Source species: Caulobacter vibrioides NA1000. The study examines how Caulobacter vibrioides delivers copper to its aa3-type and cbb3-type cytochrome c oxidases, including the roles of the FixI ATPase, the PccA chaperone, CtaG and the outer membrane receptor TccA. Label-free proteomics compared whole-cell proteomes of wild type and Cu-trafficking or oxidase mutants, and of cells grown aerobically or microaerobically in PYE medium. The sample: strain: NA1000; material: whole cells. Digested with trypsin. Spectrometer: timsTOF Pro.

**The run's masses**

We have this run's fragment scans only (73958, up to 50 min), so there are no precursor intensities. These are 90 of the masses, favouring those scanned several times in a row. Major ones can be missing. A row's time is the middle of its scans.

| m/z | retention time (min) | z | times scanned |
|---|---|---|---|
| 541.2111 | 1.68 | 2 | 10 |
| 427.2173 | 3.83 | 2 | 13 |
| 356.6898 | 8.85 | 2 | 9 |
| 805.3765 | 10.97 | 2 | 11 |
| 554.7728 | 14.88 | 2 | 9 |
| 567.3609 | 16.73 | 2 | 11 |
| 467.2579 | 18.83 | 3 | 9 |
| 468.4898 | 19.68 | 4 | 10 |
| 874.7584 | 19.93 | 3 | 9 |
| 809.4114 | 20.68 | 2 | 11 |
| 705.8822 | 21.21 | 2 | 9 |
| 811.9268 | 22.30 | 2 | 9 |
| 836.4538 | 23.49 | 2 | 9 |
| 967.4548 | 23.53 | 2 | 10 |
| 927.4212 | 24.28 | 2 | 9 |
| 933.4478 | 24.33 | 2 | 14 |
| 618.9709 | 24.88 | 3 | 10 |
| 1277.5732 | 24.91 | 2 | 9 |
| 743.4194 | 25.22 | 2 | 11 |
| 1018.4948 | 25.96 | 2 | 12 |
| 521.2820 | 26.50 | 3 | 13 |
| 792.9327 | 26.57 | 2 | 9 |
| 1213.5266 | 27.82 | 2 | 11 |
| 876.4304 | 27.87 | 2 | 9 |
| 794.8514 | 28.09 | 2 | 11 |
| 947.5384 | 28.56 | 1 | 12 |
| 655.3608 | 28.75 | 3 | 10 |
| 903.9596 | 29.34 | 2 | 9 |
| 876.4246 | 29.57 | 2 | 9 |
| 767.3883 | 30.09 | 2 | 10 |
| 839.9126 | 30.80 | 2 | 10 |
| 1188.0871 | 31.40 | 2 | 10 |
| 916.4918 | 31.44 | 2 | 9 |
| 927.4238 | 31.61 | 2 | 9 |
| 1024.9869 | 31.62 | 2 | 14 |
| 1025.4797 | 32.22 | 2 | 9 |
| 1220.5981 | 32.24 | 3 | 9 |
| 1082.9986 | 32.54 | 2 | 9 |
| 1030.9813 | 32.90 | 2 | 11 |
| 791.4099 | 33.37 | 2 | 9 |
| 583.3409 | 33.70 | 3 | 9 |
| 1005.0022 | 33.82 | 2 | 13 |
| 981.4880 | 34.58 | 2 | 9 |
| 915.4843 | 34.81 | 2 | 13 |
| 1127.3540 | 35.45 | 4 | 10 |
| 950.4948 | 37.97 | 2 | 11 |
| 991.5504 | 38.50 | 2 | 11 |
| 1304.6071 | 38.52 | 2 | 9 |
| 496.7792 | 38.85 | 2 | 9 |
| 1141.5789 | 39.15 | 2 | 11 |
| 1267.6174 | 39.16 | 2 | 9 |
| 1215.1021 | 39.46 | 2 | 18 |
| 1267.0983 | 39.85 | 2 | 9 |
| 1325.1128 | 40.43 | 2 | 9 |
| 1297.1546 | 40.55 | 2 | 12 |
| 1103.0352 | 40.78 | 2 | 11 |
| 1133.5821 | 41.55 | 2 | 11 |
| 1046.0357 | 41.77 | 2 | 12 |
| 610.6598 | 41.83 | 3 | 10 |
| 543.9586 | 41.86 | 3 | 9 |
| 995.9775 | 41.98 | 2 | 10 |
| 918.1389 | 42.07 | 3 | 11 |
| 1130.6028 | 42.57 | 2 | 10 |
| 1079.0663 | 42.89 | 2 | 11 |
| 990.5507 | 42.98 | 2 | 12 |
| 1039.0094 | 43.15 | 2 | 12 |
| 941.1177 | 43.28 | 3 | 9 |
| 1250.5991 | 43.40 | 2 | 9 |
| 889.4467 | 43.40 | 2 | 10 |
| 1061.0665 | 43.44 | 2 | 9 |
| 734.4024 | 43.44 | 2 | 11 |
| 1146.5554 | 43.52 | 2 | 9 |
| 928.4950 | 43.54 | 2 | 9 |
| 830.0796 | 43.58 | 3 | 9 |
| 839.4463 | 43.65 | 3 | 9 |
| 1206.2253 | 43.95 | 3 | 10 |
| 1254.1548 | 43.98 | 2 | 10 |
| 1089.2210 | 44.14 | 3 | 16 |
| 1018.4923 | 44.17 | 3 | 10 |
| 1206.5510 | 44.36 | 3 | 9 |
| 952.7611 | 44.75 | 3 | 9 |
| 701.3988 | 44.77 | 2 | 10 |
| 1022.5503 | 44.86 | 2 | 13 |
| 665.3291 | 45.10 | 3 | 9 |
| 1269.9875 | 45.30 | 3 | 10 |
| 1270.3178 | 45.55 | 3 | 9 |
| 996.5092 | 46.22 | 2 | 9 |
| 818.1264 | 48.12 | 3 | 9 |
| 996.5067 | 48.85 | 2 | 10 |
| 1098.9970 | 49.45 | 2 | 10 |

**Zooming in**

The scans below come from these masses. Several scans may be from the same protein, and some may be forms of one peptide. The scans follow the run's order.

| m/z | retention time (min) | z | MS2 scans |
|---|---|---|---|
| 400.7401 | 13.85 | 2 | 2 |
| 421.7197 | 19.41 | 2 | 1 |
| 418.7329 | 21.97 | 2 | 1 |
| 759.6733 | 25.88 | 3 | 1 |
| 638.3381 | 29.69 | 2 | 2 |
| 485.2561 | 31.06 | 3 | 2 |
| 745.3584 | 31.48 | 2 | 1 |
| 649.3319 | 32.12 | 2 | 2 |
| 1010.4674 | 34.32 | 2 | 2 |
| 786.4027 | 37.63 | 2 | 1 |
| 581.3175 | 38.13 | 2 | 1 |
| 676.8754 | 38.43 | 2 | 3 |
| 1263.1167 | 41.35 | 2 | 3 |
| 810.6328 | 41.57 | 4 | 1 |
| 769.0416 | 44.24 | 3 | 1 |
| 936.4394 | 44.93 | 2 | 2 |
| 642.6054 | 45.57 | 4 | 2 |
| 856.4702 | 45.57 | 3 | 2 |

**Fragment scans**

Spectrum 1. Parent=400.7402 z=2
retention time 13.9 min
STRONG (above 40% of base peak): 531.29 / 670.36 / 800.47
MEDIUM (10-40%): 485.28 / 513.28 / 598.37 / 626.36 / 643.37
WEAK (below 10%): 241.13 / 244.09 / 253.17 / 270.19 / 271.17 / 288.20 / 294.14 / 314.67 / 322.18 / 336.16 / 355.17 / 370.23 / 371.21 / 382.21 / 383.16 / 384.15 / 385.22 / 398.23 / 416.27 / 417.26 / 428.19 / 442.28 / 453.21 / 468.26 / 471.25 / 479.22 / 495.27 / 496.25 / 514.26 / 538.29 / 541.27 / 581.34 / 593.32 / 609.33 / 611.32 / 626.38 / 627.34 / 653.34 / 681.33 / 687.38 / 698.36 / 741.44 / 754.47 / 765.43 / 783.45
Possible sequences:
#1 LRGADLR: 0.60
#2 anything else: 0.40
Fragment assignments: 288.20 y(2) +LR, 531.29 y(5) +GAD, 687.38 y(6) +R, 270.19 b(2) +LR, 513.28 b(5) +GAD, 626.36 b(6) +L, 271.17 y(2)-NH3, 385.22 y(3)-H2O, 514.26 y(5)-NH3, 670.36 y(6)-NH3, 253.17 b(2)-NH3, 495.27 b(5)-H2O, 496.25 b(5)-NH3, 609.33 b(6)-NH3, 485.28 a(5), 598.37 a(6)

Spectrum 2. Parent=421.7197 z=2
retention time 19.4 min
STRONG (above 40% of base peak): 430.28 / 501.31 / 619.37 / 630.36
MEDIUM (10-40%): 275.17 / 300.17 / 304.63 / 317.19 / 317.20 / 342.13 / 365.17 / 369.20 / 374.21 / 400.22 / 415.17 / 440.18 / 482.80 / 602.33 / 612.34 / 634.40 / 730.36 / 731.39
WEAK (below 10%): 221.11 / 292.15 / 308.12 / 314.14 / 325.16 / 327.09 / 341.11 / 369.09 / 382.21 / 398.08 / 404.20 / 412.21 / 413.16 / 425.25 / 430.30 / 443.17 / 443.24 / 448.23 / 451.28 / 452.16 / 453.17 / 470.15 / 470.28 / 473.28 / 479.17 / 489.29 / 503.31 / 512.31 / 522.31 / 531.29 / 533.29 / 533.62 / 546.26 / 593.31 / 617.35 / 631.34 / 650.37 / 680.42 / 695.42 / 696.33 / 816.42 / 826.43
Possible sequences:
#1 DPEALAAR: 0.95
Protein: Propionyl-CoA carboxylase beta chain (CCNA_02054, A0A0H3CB02)
Fragment assignments: 317.19 y(3) +AAR, 430.28 y(4) +L, 501.31 y(5) +A, 630.36 y(6) +E, 342.13 b(3) +DPE, 413.16 b(4) +A, 300.17 y(3)-NH3, 612.34 y(6)-H2O, 314.14 a(3)

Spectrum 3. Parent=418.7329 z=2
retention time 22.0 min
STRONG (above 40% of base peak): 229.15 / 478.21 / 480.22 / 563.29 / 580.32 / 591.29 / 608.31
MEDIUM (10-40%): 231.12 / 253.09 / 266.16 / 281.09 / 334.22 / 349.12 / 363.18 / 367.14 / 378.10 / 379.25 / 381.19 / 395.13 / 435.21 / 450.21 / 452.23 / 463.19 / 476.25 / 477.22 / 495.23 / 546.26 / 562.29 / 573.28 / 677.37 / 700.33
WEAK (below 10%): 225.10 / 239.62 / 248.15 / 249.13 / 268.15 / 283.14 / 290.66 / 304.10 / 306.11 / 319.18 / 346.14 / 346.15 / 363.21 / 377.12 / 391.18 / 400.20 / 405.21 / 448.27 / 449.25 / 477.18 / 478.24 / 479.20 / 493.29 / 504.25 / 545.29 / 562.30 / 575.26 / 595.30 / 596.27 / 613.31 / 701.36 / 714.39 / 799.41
Possible sequences:
#1 KHDNIPL: 0.95
Protein: Propionyl-CoA carboxylase beta chain (CCNA_02054, A0A0H3CB02)
Fragment assignments: 229.15 y(2) +PL, 266.16 b(2) +KH, 381.19 b(3) +D, 495.23 b(4) +N, 608.31 b(5) +I, 248.15 b(2)-H2O, 249.13 b(2)-NH3, 363.18 b(3)-H2O, 477.22 b(4)-H2O, 478.21 b(4)-NH3, 591.29 b(5)-NH3, 580.32 a(5), 480.22 internal-HDNI

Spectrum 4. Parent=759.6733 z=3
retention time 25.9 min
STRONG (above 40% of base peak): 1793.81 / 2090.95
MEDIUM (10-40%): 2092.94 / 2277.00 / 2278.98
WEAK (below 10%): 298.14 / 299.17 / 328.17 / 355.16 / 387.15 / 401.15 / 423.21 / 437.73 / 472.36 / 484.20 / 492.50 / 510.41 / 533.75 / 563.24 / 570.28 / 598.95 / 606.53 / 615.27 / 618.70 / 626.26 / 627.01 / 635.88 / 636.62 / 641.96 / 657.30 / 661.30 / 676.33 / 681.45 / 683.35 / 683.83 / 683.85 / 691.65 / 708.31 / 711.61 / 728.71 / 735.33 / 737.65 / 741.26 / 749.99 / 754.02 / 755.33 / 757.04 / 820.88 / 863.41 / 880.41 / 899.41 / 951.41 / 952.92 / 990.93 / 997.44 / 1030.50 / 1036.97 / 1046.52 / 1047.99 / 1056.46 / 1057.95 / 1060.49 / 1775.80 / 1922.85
Possible sequences:
#1 GEPAEPGFDHSKYDAIGESDR: 0.90
Protein: Methyltransferase (CCNA_02339, A0A0H3C9K3)
Fragment assignments: 563.24 y(5), 676.33 y(6) +I, 1793.81 y(16), 1922.85 y(17) +E, 997.44 y(18) 2+ +A, 2090.95 y(19) +P, 355.16 b(4), 484.20 b(5) +E, 708.31 b(13) 2+, 1775.80 y(16)-H2O, 952.92 y(17)-H2O 2+, 1036.97 y(19)-H2O 2+, 2277.00 p, 298.14 internal-EPA

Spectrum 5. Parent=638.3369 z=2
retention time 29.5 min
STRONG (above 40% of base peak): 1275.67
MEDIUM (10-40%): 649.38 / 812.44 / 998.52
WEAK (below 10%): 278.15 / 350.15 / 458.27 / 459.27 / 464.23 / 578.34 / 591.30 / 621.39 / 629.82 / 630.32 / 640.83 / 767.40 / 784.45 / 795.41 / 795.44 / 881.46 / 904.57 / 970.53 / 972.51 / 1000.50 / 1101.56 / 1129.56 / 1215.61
Possible sequences:
#1 RPQPVAYWMK: 0.99
Protein: DUF192 domain-containing protein (CCNA_01452, A0A0H3C7Z0)
Fragment assignments: 278.15 y(2) +MK, 464.23 y(3) +W, 578.34 b(5), 649.38 b(6) +A, 812.44 b(7) +Y, 998.52 b(8) +W, 1129.56 b(9) +M, 795.41 b(7)-NH3, 621.39 a(6), 784.45 a(7), 970.53 a(8), 1101.56 a(9), 629.82 p-NH3 2+, 1275.67 p, 630.32 p-NH3 2+ 13C

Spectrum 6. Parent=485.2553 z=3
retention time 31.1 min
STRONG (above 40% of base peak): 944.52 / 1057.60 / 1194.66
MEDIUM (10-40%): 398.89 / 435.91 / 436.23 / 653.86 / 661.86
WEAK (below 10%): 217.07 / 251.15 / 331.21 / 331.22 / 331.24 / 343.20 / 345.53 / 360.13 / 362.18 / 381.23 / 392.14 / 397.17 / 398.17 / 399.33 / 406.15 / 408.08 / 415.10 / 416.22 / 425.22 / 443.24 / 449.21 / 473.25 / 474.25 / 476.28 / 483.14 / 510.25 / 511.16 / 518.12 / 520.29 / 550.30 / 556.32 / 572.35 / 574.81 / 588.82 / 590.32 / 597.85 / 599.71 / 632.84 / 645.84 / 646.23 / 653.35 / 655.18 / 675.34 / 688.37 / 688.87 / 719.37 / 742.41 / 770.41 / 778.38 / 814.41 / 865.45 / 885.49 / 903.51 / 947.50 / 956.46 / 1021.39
Possible sequences:
#1 MQHILEELERR: 0.99
Protein: Propionyl-CoA carboxylase beta chain (CCNA_02054, A0A0H3CB02)
Fragment assignments: 331.22 y(2) +RR, 416.22 y(6) 2+, 944.52 y(7) +L, 1057.60 y(8) +I, 1194.66 y(9) +H, 398.89 y(9) 3+, 661.86 y(10) 2+ +Q, 397.17 b(3) +MQH, 510.25 b(4) +I, 443.24 y(3)-NH3, 556.32 y(4)-NH3, 814.41 y(6)-NH3, 588.82 y(9)-H2O 2+, 653.35 y(10)-NH3 2+, 251.15 internal-HI

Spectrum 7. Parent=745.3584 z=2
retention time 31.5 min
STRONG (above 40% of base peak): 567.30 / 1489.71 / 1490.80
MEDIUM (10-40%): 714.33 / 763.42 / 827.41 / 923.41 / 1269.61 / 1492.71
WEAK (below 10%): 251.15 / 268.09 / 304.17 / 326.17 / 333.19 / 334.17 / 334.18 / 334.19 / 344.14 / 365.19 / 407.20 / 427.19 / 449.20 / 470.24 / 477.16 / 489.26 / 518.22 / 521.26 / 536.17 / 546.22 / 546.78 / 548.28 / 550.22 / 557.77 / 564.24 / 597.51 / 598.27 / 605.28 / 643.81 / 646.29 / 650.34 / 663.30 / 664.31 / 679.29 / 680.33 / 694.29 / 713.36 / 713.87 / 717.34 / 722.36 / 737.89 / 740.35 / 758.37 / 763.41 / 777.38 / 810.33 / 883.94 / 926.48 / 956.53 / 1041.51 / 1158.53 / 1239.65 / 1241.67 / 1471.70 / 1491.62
Possible sequences:
#1 GYIDDVIM(ox)PHGTR: 0.99
Protein: Propionyl-CoA carboxylase beta chain (CCNA_02054, A0A0H3CB02)
Fragment assignments: 333.19 y(3) +GTR, 470.24 y(4) +H, 567.30 y(5) +P, 714.33 y(6) +M(ox), 827.41 y(7) +I, 926.48 y(8) +V, 1041.51 y(9) +D, 521.26 y(9) 2+, 1269.61 y(11) +ID, 334.18 b(3) +GYI, 449.20 b(4) +D, 564.24 b(5) +D, 663.30 b(6) +V, 923.41 b(8) +IM(ox), 763.42 y(7)-CH4SO, 489.26 y(9)-CH4SO 2+, 546.22 b(5)-H2O, 758.37 b(7)-H2O, 713.36 p-CH4SO 2+, 1489.71 p, 344.14 internal-IDD

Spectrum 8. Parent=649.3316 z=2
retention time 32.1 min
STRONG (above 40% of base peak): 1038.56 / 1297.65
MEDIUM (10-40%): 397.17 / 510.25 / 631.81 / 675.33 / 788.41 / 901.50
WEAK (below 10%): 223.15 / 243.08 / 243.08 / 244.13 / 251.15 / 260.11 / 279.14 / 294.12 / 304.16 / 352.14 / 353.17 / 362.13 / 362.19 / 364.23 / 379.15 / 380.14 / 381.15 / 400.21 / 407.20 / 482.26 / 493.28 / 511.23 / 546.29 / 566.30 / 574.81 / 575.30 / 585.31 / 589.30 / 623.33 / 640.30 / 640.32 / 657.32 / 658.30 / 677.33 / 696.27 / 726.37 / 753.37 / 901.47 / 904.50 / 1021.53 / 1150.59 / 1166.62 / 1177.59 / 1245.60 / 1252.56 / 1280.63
Compared with scan 6, this peptide measures about 156.10 Da lighter. The peaks in common include that scan's b(3) and b(4). Moved by the same mass: that scan's y(7) to 788.41 (y(6) here), y(8) to 901.50 (y(7) here), y(9) to 1038.56 (y(8) here).
Possible sequences:
#1 MQHILEELER: 0.99
Protein: Propionyl-CoA carboxylase beta chain (CCNA_02054, A0A0H3CB02)
Fragment assignments: 304.16 y(2) +ER, 546.29 y(4) +EL, 675.33 y(5) +E, 788.41 y(6) +L, 901.50 y(7) +I, 1038.56 y(8) +H, 1166.62 y(9) +Q, 260.11 b(2) +MQ, 397.17 b(3) +H, 510.25 b(4) +I, 623.33 b(5) +L, 657.32 y(5)-H2O, 658.30 y(5)-NH3, 1021.53 y(8)-NH3, 574.81 y(9)-H2O 2+, 575.30 y(9)-NH3 2+, 243.08 b(2)-NH3, 379.15 b(3)-H2O, 380.14 b(3)-NH3, 482.26 a(4), 640.32 p-H2O 2+, 1297.65 p, 251.15 internal-HI, 493.28 internal-HILE

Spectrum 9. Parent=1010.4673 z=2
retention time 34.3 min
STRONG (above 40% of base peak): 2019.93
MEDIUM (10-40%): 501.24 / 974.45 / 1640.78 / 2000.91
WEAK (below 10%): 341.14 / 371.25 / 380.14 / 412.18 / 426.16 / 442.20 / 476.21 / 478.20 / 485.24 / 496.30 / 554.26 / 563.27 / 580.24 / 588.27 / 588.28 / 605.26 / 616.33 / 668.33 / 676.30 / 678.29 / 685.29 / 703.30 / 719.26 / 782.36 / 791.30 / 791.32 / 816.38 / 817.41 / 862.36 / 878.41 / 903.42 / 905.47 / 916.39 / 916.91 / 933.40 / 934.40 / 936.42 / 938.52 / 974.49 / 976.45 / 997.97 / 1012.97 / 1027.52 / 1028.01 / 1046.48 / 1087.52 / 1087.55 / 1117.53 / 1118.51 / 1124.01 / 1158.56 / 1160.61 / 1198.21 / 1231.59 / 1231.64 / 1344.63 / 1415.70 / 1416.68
Possible sequences:
#1 YTDPQADAAIASLDSPNDR: 0.99
Protein: Type 1 glutamine amidotransferase (GATase1) domain protein (CCNA_00414, A0A0H3C3K7)
Fragment assignments: 501.24 y(4), 588.28 y(5) +S, 703.30 y(6) +D, 816.38 y(7) +L, 903.42 y(8) +S, 974.45 y(9) +A, 1087.55 y(10) +I, 1158.56 y(11) +A, 1344.63 y(13) +DA, 1415.70 y(14) +A, 1640.78 y(16) +PQ, 878.41 y(17) 2+ +D, 380.14 b(3) +YTD, 605.26 b(5) +PQ, 676.30 b(6) +A, 791.32 b(7) +D, 862.36 b(8) +A, 933.40 b(9) +A, 1046.48 b(10) +I, 1117.53 b(11) +A, 685.29 y(6)-H2O, 2019.93 p, 341.14 internal-DPQ, 412.18 internal-DPQA, 934.40 b(9) 13C

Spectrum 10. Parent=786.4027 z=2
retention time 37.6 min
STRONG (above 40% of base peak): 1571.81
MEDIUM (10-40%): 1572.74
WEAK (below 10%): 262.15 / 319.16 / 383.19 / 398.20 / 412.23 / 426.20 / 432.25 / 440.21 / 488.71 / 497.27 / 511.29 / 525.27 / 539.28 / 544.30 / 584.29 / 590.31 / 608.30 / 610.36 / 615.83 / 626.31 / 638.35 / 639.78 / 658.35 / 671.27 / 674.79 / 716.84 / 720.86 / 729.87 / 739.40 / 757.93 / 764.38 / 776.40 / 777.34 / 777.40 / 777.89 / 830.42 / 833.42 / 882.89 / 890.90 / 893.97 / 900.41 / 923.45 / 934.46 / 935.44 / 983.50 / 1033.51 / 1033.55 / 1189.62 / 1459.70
Possible sequences:
#1 IPGDGVVTGWGTIN(deam)GK: 0.95
Protein: Propionyl-CoA carboxylase beta chain (CCNA_02054, A0A0H3CB02)
Fragment assignments: 319.16 y(3) +N(deam)GK, 432.25 y(4) +I, 590.31 y(6) +GT, 776.40 y(7) +W, 833.42 y(8) +G, 934.46 y(9) +T, 1033.55 y(10) +V, 1189.62 y(12) +GV, 729.87 y(15) 2+ +PGD, 383.19 b(4), 440.21 b(5) +G, 539.28 b(6) +V, 638.35 b(7) +V, 739.40 b(8) +T, 720.86 y(15)-H2O 2+, 511.29 a(6), 610.36 a(7), 777.40 p-H2O 2+, 777.89 p-NH3 2+, 1571.81 p, 426.20 internal-PGDGV, 525.27 internal-PGDGVV

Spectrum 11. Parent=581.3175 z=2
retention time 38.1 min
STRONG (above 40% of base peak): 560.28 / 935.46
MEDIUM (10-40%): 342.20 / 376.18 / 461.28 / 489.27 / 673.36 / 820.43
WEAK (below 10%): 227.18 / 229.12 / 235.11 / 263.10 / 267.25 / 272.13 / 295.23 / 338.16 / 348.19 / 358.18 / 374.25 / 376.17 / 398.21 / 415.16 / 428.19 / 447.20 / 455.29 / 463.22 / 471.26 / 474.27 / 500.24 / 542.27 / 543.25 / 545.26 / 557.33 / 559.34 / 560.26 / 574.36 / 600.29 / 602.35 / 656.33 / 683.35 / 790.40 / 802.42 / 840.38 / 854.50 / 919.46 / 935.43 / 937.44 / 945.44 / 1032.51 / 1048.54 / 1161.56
Possible sequences:
#1 LIDFLPSSNR: 0.99
Protein: Propionyl-CoA carboxylase beta chain (CCNA_02054, A0A0H3CB02)
Fragment assignments: 463.22 y(4), 560.28 y(5) +P, 673.36 y(6) +L, 820.43 y(7) +F, 935.46 y(8) +D, 1048.54 y(9) +I, 227.18 b(2) +LI, 342.20 b(3) +D, 489.27 b(4) +F, 602.35 b(5) +L, 272.13 y(2)-NH3, 542.27 y(5)-H2O, 543.25 y(5)-NH3, 656.33 y(6)-NH3, 802.42 y(7)-H2O, 471.26 b(4)-H2O, 461.28 a(4), 574.36 a(5), 376.18 internal-IDF

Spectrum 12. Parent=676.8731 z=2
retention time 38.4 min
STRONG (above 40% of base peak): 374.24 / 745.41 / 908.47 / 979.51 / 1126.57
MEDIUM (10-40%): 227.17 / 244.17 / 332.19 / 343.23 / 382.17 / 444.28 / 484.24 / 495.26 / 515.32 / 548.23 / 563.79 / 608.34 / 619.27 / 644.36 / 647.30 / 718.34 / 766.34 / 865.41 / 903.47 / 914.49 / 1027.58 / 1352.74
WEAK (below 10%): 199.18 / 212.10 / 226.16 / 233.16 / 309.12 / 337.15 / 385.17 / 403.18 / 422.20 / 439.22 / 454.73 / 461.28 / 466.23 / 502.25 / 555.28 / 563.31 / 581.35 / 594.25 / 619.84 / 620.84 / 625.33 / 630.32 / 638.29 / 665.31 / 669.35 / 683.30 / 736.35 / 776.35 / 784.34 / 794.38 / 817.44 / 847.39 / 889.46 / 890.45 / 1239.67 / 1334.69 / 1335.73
Possible sequences:
#1 LLFAYTEATVPK: 0.99
Protein: Propionyl-CoA carboxylase beta chain (CCNA_02054, A0A0H3CB02)
Fragment assignments: 244.17 y(2) +PK, 343.23 y(3) +V, 444.28 y(4) +T, 515.32 y(5) +A, 644.36 y(6) +E, 745.41 y(7) +T, 908.47 y(8) +Y, 454.73 y(8) 2+, 979.51 y(9) +A, 1126.57 y(10) +F, 563.79 y(10) 2+, 1239.67 y(11) +L, 227.17 b(2) +LL, 374.24 b(3) +F, 608.34 b(5) +AY, 226.16 y(2)-H2O, 890.45 y(8)-H2O, 555.28 y(10)-NH3 2+, 199.18 a(2), 1352.74 p, 332.19 internal-LFA, 382.17 internal-FAY, 403.18 internal-TEAT, 495.26 internal-LFAY

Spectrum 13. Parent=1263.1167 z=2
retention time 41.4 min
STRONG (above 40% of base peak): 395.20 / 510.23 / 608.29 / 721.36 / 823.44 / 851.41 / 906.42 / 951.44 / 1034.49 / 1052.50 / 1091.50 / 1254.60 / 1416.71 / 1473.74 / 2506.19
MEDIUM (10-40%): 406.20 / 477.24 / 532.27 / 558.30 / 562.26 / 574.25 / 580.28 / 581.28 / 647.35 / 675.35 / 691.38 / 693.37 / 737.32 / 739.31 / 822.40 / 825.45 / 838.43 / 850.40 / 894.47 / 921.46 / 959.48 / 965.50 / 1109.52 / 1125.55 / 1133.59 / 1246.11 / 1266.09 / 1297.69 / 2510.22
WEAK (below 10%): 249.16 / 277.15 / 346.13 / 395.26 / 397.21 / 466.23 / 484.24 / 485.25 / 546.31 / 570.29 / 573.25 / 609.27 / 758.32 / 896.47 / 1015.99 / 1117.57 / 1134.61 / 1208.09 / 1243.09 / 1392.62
Possible sequences:
#1 LYEAMLETTGPADPAAATIVDGYR: 0.99
Protein: Methyltransferase (CCNA_02339, A0A0H3C9K3)
Fragment assignments: 395.20 y(3) +GYR, 510.23 y(4) +D, 823.44 y(7) +TIV, 894.47 y(8) +A, 965.50 y(9) +A, 1133.59 y(11) +PA, 1416.71 y(14) +PAD, 1473.74 y(15) +G, 838.43 y(17) 2+ +TT, 959.48 y(19) 2+ +LE, 406.20 b(3) +LYE, 477.24 b(4) +A, 721.36 b(6) +ML, 850.40 b(7) +E, 951.44 b(8) +T, 1052.50 b(9) +T, 1109.52 b(10) +G, 1392.62 b(13) +PAD, 1015.99 y(20)-H2O 2+, 1034.49 b(9)-H2O, 1091.50 b(10)-H2O, 249.16 a(2), 693.37 a(6), 1254.60 p-NH3 2+

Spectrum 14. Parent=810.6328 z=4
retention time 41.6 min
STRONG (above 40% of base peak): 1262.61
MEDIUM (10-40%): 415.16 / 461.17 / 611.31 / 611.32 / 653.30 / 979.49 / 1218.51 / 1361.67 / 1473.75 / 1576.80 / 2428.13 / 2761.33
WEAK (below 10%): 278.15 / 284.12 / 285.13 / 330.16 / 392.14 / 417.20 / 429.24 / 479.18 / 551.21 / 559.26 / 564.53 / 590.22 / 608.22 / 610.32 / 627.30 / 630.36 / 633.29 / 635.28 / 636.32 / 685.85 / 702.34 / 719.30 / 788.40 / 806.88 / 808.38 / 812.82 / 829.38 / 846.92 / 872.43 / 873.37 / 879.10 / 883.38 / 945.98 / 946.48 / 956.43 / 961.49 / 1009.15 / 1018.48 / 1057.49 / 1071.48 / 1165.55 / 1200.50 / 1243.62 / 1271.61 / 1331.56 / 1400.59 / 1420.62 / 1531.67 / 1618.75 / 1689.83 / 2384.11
Possible sequences:
#1 ESFDEPLRDEMSLDTLVPADPTKPYDMK: 0.90
Protein: Propionyl-CoA carboxylase beta chain (CCNA_02054, A0A0H3CB02)
Fragment assignments: 278.15 y(2) +MK, 653.30 y(5) +PYD, 979.49 y(8) +PTK, 1165.55 y(10) +AD, 1262.61 y(11) +P, 1361.67 y(12) +V, 788.40 y(14) 2+ +TL, 945.98 y(17) 2+ +SLD, 2761.33 y(24), 479.18 b(4), 608.22 b(5) +E, 1218.51 b(10), 883.38 b(15) 2+, 635.28 y(5)-H2O, 961.49 y(8)-H2O, 461.17 b(4)-H2O, 590.22 b(5)-H2O, 956.43 b(8)-H2O, 1071.48 b(9)-H2O, 1200.50 b(10)-H2O, 1331.56 b(11)-H2O, 1531.67 b(13)-H2O, 330.16 internal-LDT, 392.14 internal-FDE, 429.24 internal-DTLV, 610.32 internal-PADPTK, 611.31 internal-PLRDE, 702.34 internal-PTKPYD, 946.48 y(17) 2+ 13C

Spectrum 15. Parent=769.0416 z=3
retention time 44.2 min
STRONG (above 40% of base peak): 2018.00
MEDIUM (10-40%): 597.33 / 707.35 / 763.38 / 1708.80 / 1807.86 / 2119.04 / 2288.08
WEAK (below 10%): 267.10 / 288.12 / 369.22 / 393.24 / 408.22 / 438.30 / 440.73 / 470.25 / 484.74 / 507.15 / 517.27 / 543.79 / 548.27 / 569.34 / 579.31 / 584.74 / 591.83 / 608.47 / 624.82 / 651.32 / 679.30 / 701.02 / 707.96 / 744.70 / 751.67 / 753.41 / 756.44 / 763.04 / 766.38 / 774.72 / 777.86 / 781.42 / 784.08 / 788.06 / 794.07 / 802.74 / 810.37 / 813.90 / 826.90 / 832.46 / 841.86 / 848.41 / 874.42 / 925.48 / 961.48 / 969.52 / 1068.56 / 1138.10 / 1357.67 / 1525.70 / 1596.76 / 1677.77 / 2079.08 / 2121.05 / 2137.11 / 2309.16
Possible sequences:
#1 GETPLVGVC(cam)FGHQIMAEAFGGK: 0.90
Protein: Type 1 glutamine amidotransferase (GATase1) domain protein (CCNA_00414, A0A0H3C3K7)
Fragment assignments: 408.22 y(4), 810.37 y(8), 1708.80 y(16), 1807.86 y(17) +V, 2018.00 y(19) +PL, 2119.04 y(20) +T, 288.12 b(3) +GET, 597.33 b(6) +PLV, 753.41 b(8) +GV, 813.90 b(15) 2+, 517.27 y(10)-H2O 2+, 579.31 b(6)-H2O, 763.04 p-H2O 3+, 763.38 p-NH3 3+

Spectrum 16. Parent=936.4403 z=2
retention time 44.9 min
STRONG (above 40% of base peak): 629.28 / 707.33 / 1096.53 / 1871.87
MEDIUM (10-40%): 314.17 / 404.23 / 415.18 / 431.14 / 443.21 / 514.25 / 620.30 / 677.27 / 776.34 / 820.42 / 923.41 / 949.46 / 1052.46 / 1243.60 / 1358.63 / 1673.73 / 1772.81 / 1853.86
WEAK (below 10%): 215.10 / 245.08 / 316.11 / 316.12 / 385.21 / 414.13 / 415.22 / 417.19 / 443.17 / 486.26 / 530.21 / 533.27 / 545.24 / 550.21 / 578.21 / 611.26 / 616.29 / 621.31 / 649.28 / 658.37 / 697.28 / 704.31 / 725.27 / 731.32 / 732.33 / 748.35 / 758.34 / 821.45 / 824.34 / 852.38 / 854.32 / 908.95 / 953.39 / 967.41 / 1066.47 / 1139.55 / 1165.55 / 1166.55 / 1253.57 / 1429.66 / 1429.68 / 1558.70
Possible sequences:
#1 VVDEADFFEISSEWAK: 0.99
Protein: Propionyl-CoA carboxylase beta chain (CCNA_02054, A0A0H3CB02)
Fragment assignments: 404.23 y(3) +WAK, 533.27 y(4) +E, 620.30 y(5) +S, 707.33 y(6) +S, 820.42 y(7) +I, 949.46 y(8) +E, 1096.53 y(9) +F, 1243.60 y(10) +F, 1358.63 y(11) +D, 1429.66 y(12) +A, 1558.70 y(13) +E, 1673.73 y(14) +D, 1772.81 y(15) +V, 314.17 b(3) +VVD, 443.21 b(4) +E, 514.25 b(5) +A, 629.28 b(6) +D, 776.34 b(7) +F, 923.41 b(8) +F, 1052.46 b(9) +E, 1165.55 b(10) +I, 611.26 b(6)-H2O, 758.34 b(7)-H2O, 748.35 a(7), 1871.87 p, 245.08 internal-DE, 316.11 internal-DEA, 415.18 internal-VDEA, 431.14 internal-DEAD, 1166.55 b(10) 13C

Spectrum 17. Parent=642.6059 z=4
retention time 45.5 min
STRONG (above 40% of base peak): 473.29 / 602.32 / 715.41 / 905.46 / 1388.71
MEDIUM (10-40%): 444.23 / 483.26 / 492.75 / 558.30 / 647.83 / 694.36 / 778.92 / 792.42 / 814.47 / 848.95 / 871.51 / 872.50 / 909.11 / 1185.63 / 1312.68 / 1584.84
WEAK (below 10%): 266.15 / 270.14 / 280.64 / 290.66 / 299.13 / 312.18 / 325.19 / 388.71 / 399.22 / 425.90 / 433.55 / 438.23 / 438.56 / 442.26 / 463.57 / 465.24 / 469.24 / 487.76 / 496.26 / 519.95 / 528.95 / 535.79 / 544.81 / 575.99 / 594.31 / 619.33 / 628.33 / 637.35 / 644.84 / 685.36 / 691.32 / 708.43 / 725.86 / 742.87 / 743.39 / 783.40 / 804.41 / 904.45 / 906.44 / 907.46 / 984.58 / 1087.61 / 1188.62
Possible sequences:
#1 NARPHDLTPLASGGPVLGVLEIAGGR: 0.99
Protein: DUF192 domain-containing protein (CCNA_01452, A0A0H3C7Z0)
Fragment assignments: 473.29 y(5), 602.32 y(6) +E, 715.41 y(7) +L, 814.47 y(8) +V, 871.51 y(9) +G, 984.58 y(10) +L, 691.32 b(6), 804.41 b(7) +L, 905.46 b(8) +T, 558.30 b(10) 2+ +PL, 637.35 b(12) 2+ +AS, 444.23 b(13) 3+ +G, 694.36 b(14) 2+ +G, 792.42 b(16) 2+ +PV, 848.95 b(17) 2+ +L, 399.22 y(8)-NH3 2+, 492.75 b(9)-H2O 2+, 628.33 b(12)-H2O 2+, 1312.68 b(13)-H2O, 685.36 b(14)-H2O 2+, 783.40 b(16)-H2O 2+, 1188.62 b(25)-NH3 2+, 483.26 internal-PLASGG

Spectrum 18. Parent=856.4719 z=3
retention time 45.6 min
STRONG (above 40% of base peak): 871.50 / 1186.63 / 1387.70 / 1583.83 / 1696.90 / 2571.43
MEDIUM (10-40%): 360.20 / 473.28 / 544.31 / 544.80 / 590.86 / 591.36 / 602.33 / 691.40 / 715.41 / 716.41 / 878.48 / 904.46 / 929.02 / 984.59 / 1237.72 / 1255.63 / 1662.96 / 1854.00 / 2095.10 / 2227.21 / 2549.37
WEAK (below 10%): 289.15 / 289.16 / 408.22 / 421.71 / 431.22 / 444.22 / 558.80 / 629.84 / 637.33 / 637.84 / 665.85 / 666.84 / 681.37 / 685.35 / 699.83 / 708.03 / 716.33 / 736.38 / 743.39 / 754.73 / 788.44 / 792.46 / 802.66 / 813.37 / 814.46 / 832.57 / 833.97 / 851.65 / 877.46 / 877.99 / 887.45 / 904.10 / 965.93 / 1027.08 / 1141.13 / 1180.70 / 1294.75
Same neutral mass as scan 17, at another charge and at about the same time. Shared peaks include scan 17's b(12) 2+, y(5), y(6), y(7), y(8), y(9) and y(10).
Possible sequences:
#1 NARPHDLTPLASGGPVLGVLEIAGGR: 0.99
Protein: DUF192 domain-containing protein (CCNA_01452, A0A0H3C7Z0)
Fragment assignments: 289.16 y(3) +GGR, 360.20 y(4) +A, 473.28 y(5) +I, 602.33 y(6) +E, 715.41 y(7) +L, 814.46 y(8) +V, 871.50 y(9) +G, 984.59 y(10) +L, 1180.70 y(12) +PV, 590.86 y(12) 2+, 1237.72 y(13) +G, 1294.75 y(14) +G, 691.40 y(15) 2+ +S, 1662.96 y(18) +PLA, 1186.63 b(11), 637.33 b(12) 2+ +S, 665.85 b(13) 2+ +G, 1387.70 b(14) +G, 1583.83 b(16) +PV, 1696.90 b(17) +L, 877.46 b(18) 2+ +G, 2095.10 b(21) +VLE, 887.45 b(8)-H2O, 444.22 b(8)-H2O 2+, 1255.63 b(12)-H2O, 685.35 b(14)-H2O 2+, 591.36 y(12) 2+ 13C, 637.84 b(12) 2+ 13C

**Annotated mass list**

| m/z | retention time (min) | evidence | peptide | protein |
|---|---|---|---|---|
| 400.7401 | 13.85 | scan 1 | LRGADLR (uncertain) | - |
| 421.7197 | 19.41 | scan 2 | DPEALAAR | Propionyl-CoA carboxylase beta chain (A0A0H3CB02) |
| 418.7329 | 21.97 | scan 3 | KHDNIPL | Propionyl-CoA carboxylase beta chain (A0A0H3CB02) |
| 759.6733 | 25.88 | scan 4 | GEPAEPGFDHSKYDAIGESDR | Methyltransferase (A0A0H3C9K3) |
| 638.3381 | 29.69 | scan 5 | RPQPVAYWMK | DUF192 domain-containing protein (A0A0H3C7Z0) |
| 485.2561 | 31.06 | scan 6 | MQHILEELERR | Propionyl-CoA carboxylase beta chain (A0A0H3CB02) |
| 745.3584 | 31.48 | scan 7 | GYIDDVIM(ox)PHGTR | Propionyl-CoA carboxylase beta chain (A0A0H3CB02) |
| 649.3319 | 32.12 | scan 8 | MQHILEELER | Propionyl-CoA carboxylase beta chain (A0A0H3CB02) |
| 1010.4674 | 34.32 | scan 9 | YTDPQADAAIASLDSPNDR | Type 1 glutamine amidotransferase (GATase1) domain protein (A0A0H3C3K7) |
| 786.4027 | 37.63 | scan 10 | IPGDGVVTGWGTIN(deam)GK | Propionyl-CoA carboxylase beta chain (A0A0H3CB02) |
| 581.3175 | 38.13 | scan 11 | LIDFLPSSNR | Propionyl-CoA carboxylase beta chain (A0A0H3CB02) |
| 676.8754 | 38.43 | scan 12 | LLFAYTEATVPK | Propionyl-CoA carboxylase beta chain (A0A0H3CB02) |
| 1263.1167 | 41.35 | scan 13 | LYEAMLETTGPADPAAATIVDGYR | Methyltransferase (A0A0H3C9K3) |
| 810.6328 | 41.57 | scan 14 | ESFDEPLRDEMSLDTLVPADPTKPYDMK | Propionyl-CoA carboxylase beta chain (A0A0H3CB02) |
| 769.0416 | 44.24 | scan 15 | GETPLVGVC(cam)FGHQIMAEAFGGK | Type 1 glutamine amidotransferase (GATase1) domain protein (A0A0H3C3K7) |
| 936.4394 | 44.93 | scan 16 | VVDEADFFEISSEWAK | Propionyl-CoA carboxylase beta chain (A0A0H3CB02) |
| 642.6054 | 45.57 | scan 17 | NARPHDLTPLASGGPVLGVLEIAGGR | DUF192 domain-containing protein (A0A0H3C7Z0) |
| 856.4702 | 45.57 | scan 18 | NARPHDLTPLASGGPVLGVLEIAGGR | DUF192 domain-containing protein (A0A0H3C7Z0) |

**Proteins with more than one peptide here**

- Scans 2, 3, 6, 7, 8, 10, 11, 12, 14 and 16: 10 peptides of Propionyl-CoA carboxylase beta chain (CCNA_02054, A0A0H3CB02). These scans cover residues 1-11, 69-84, 241-250, 257-284, 290-305, 382-393, 446-453, 471-483 and 504-510 of its 510 residues.
- Scans 4 and 13: 2 peptides of Methyltransferase (CCNA_02339, A0A0H3C9K3). These scans cover residues 109-132 and 269-289 of its 298 residues.
- Scans 5, 17 and 18: 2 peptides of DUF192 domain-containing protein (CCNA_01452, A0A0H3C7Z0). These scans cover residues 108-117 and 140-165 of its 184 residues.
- Scans 9 and 15: 2 peptides of Type 1 glutamine amidotransferase (GATase1) domain protein (CCNA_00414, A0A0H3C3K7). These scans cover residues 84-105 and 199-217 of its 233 residues.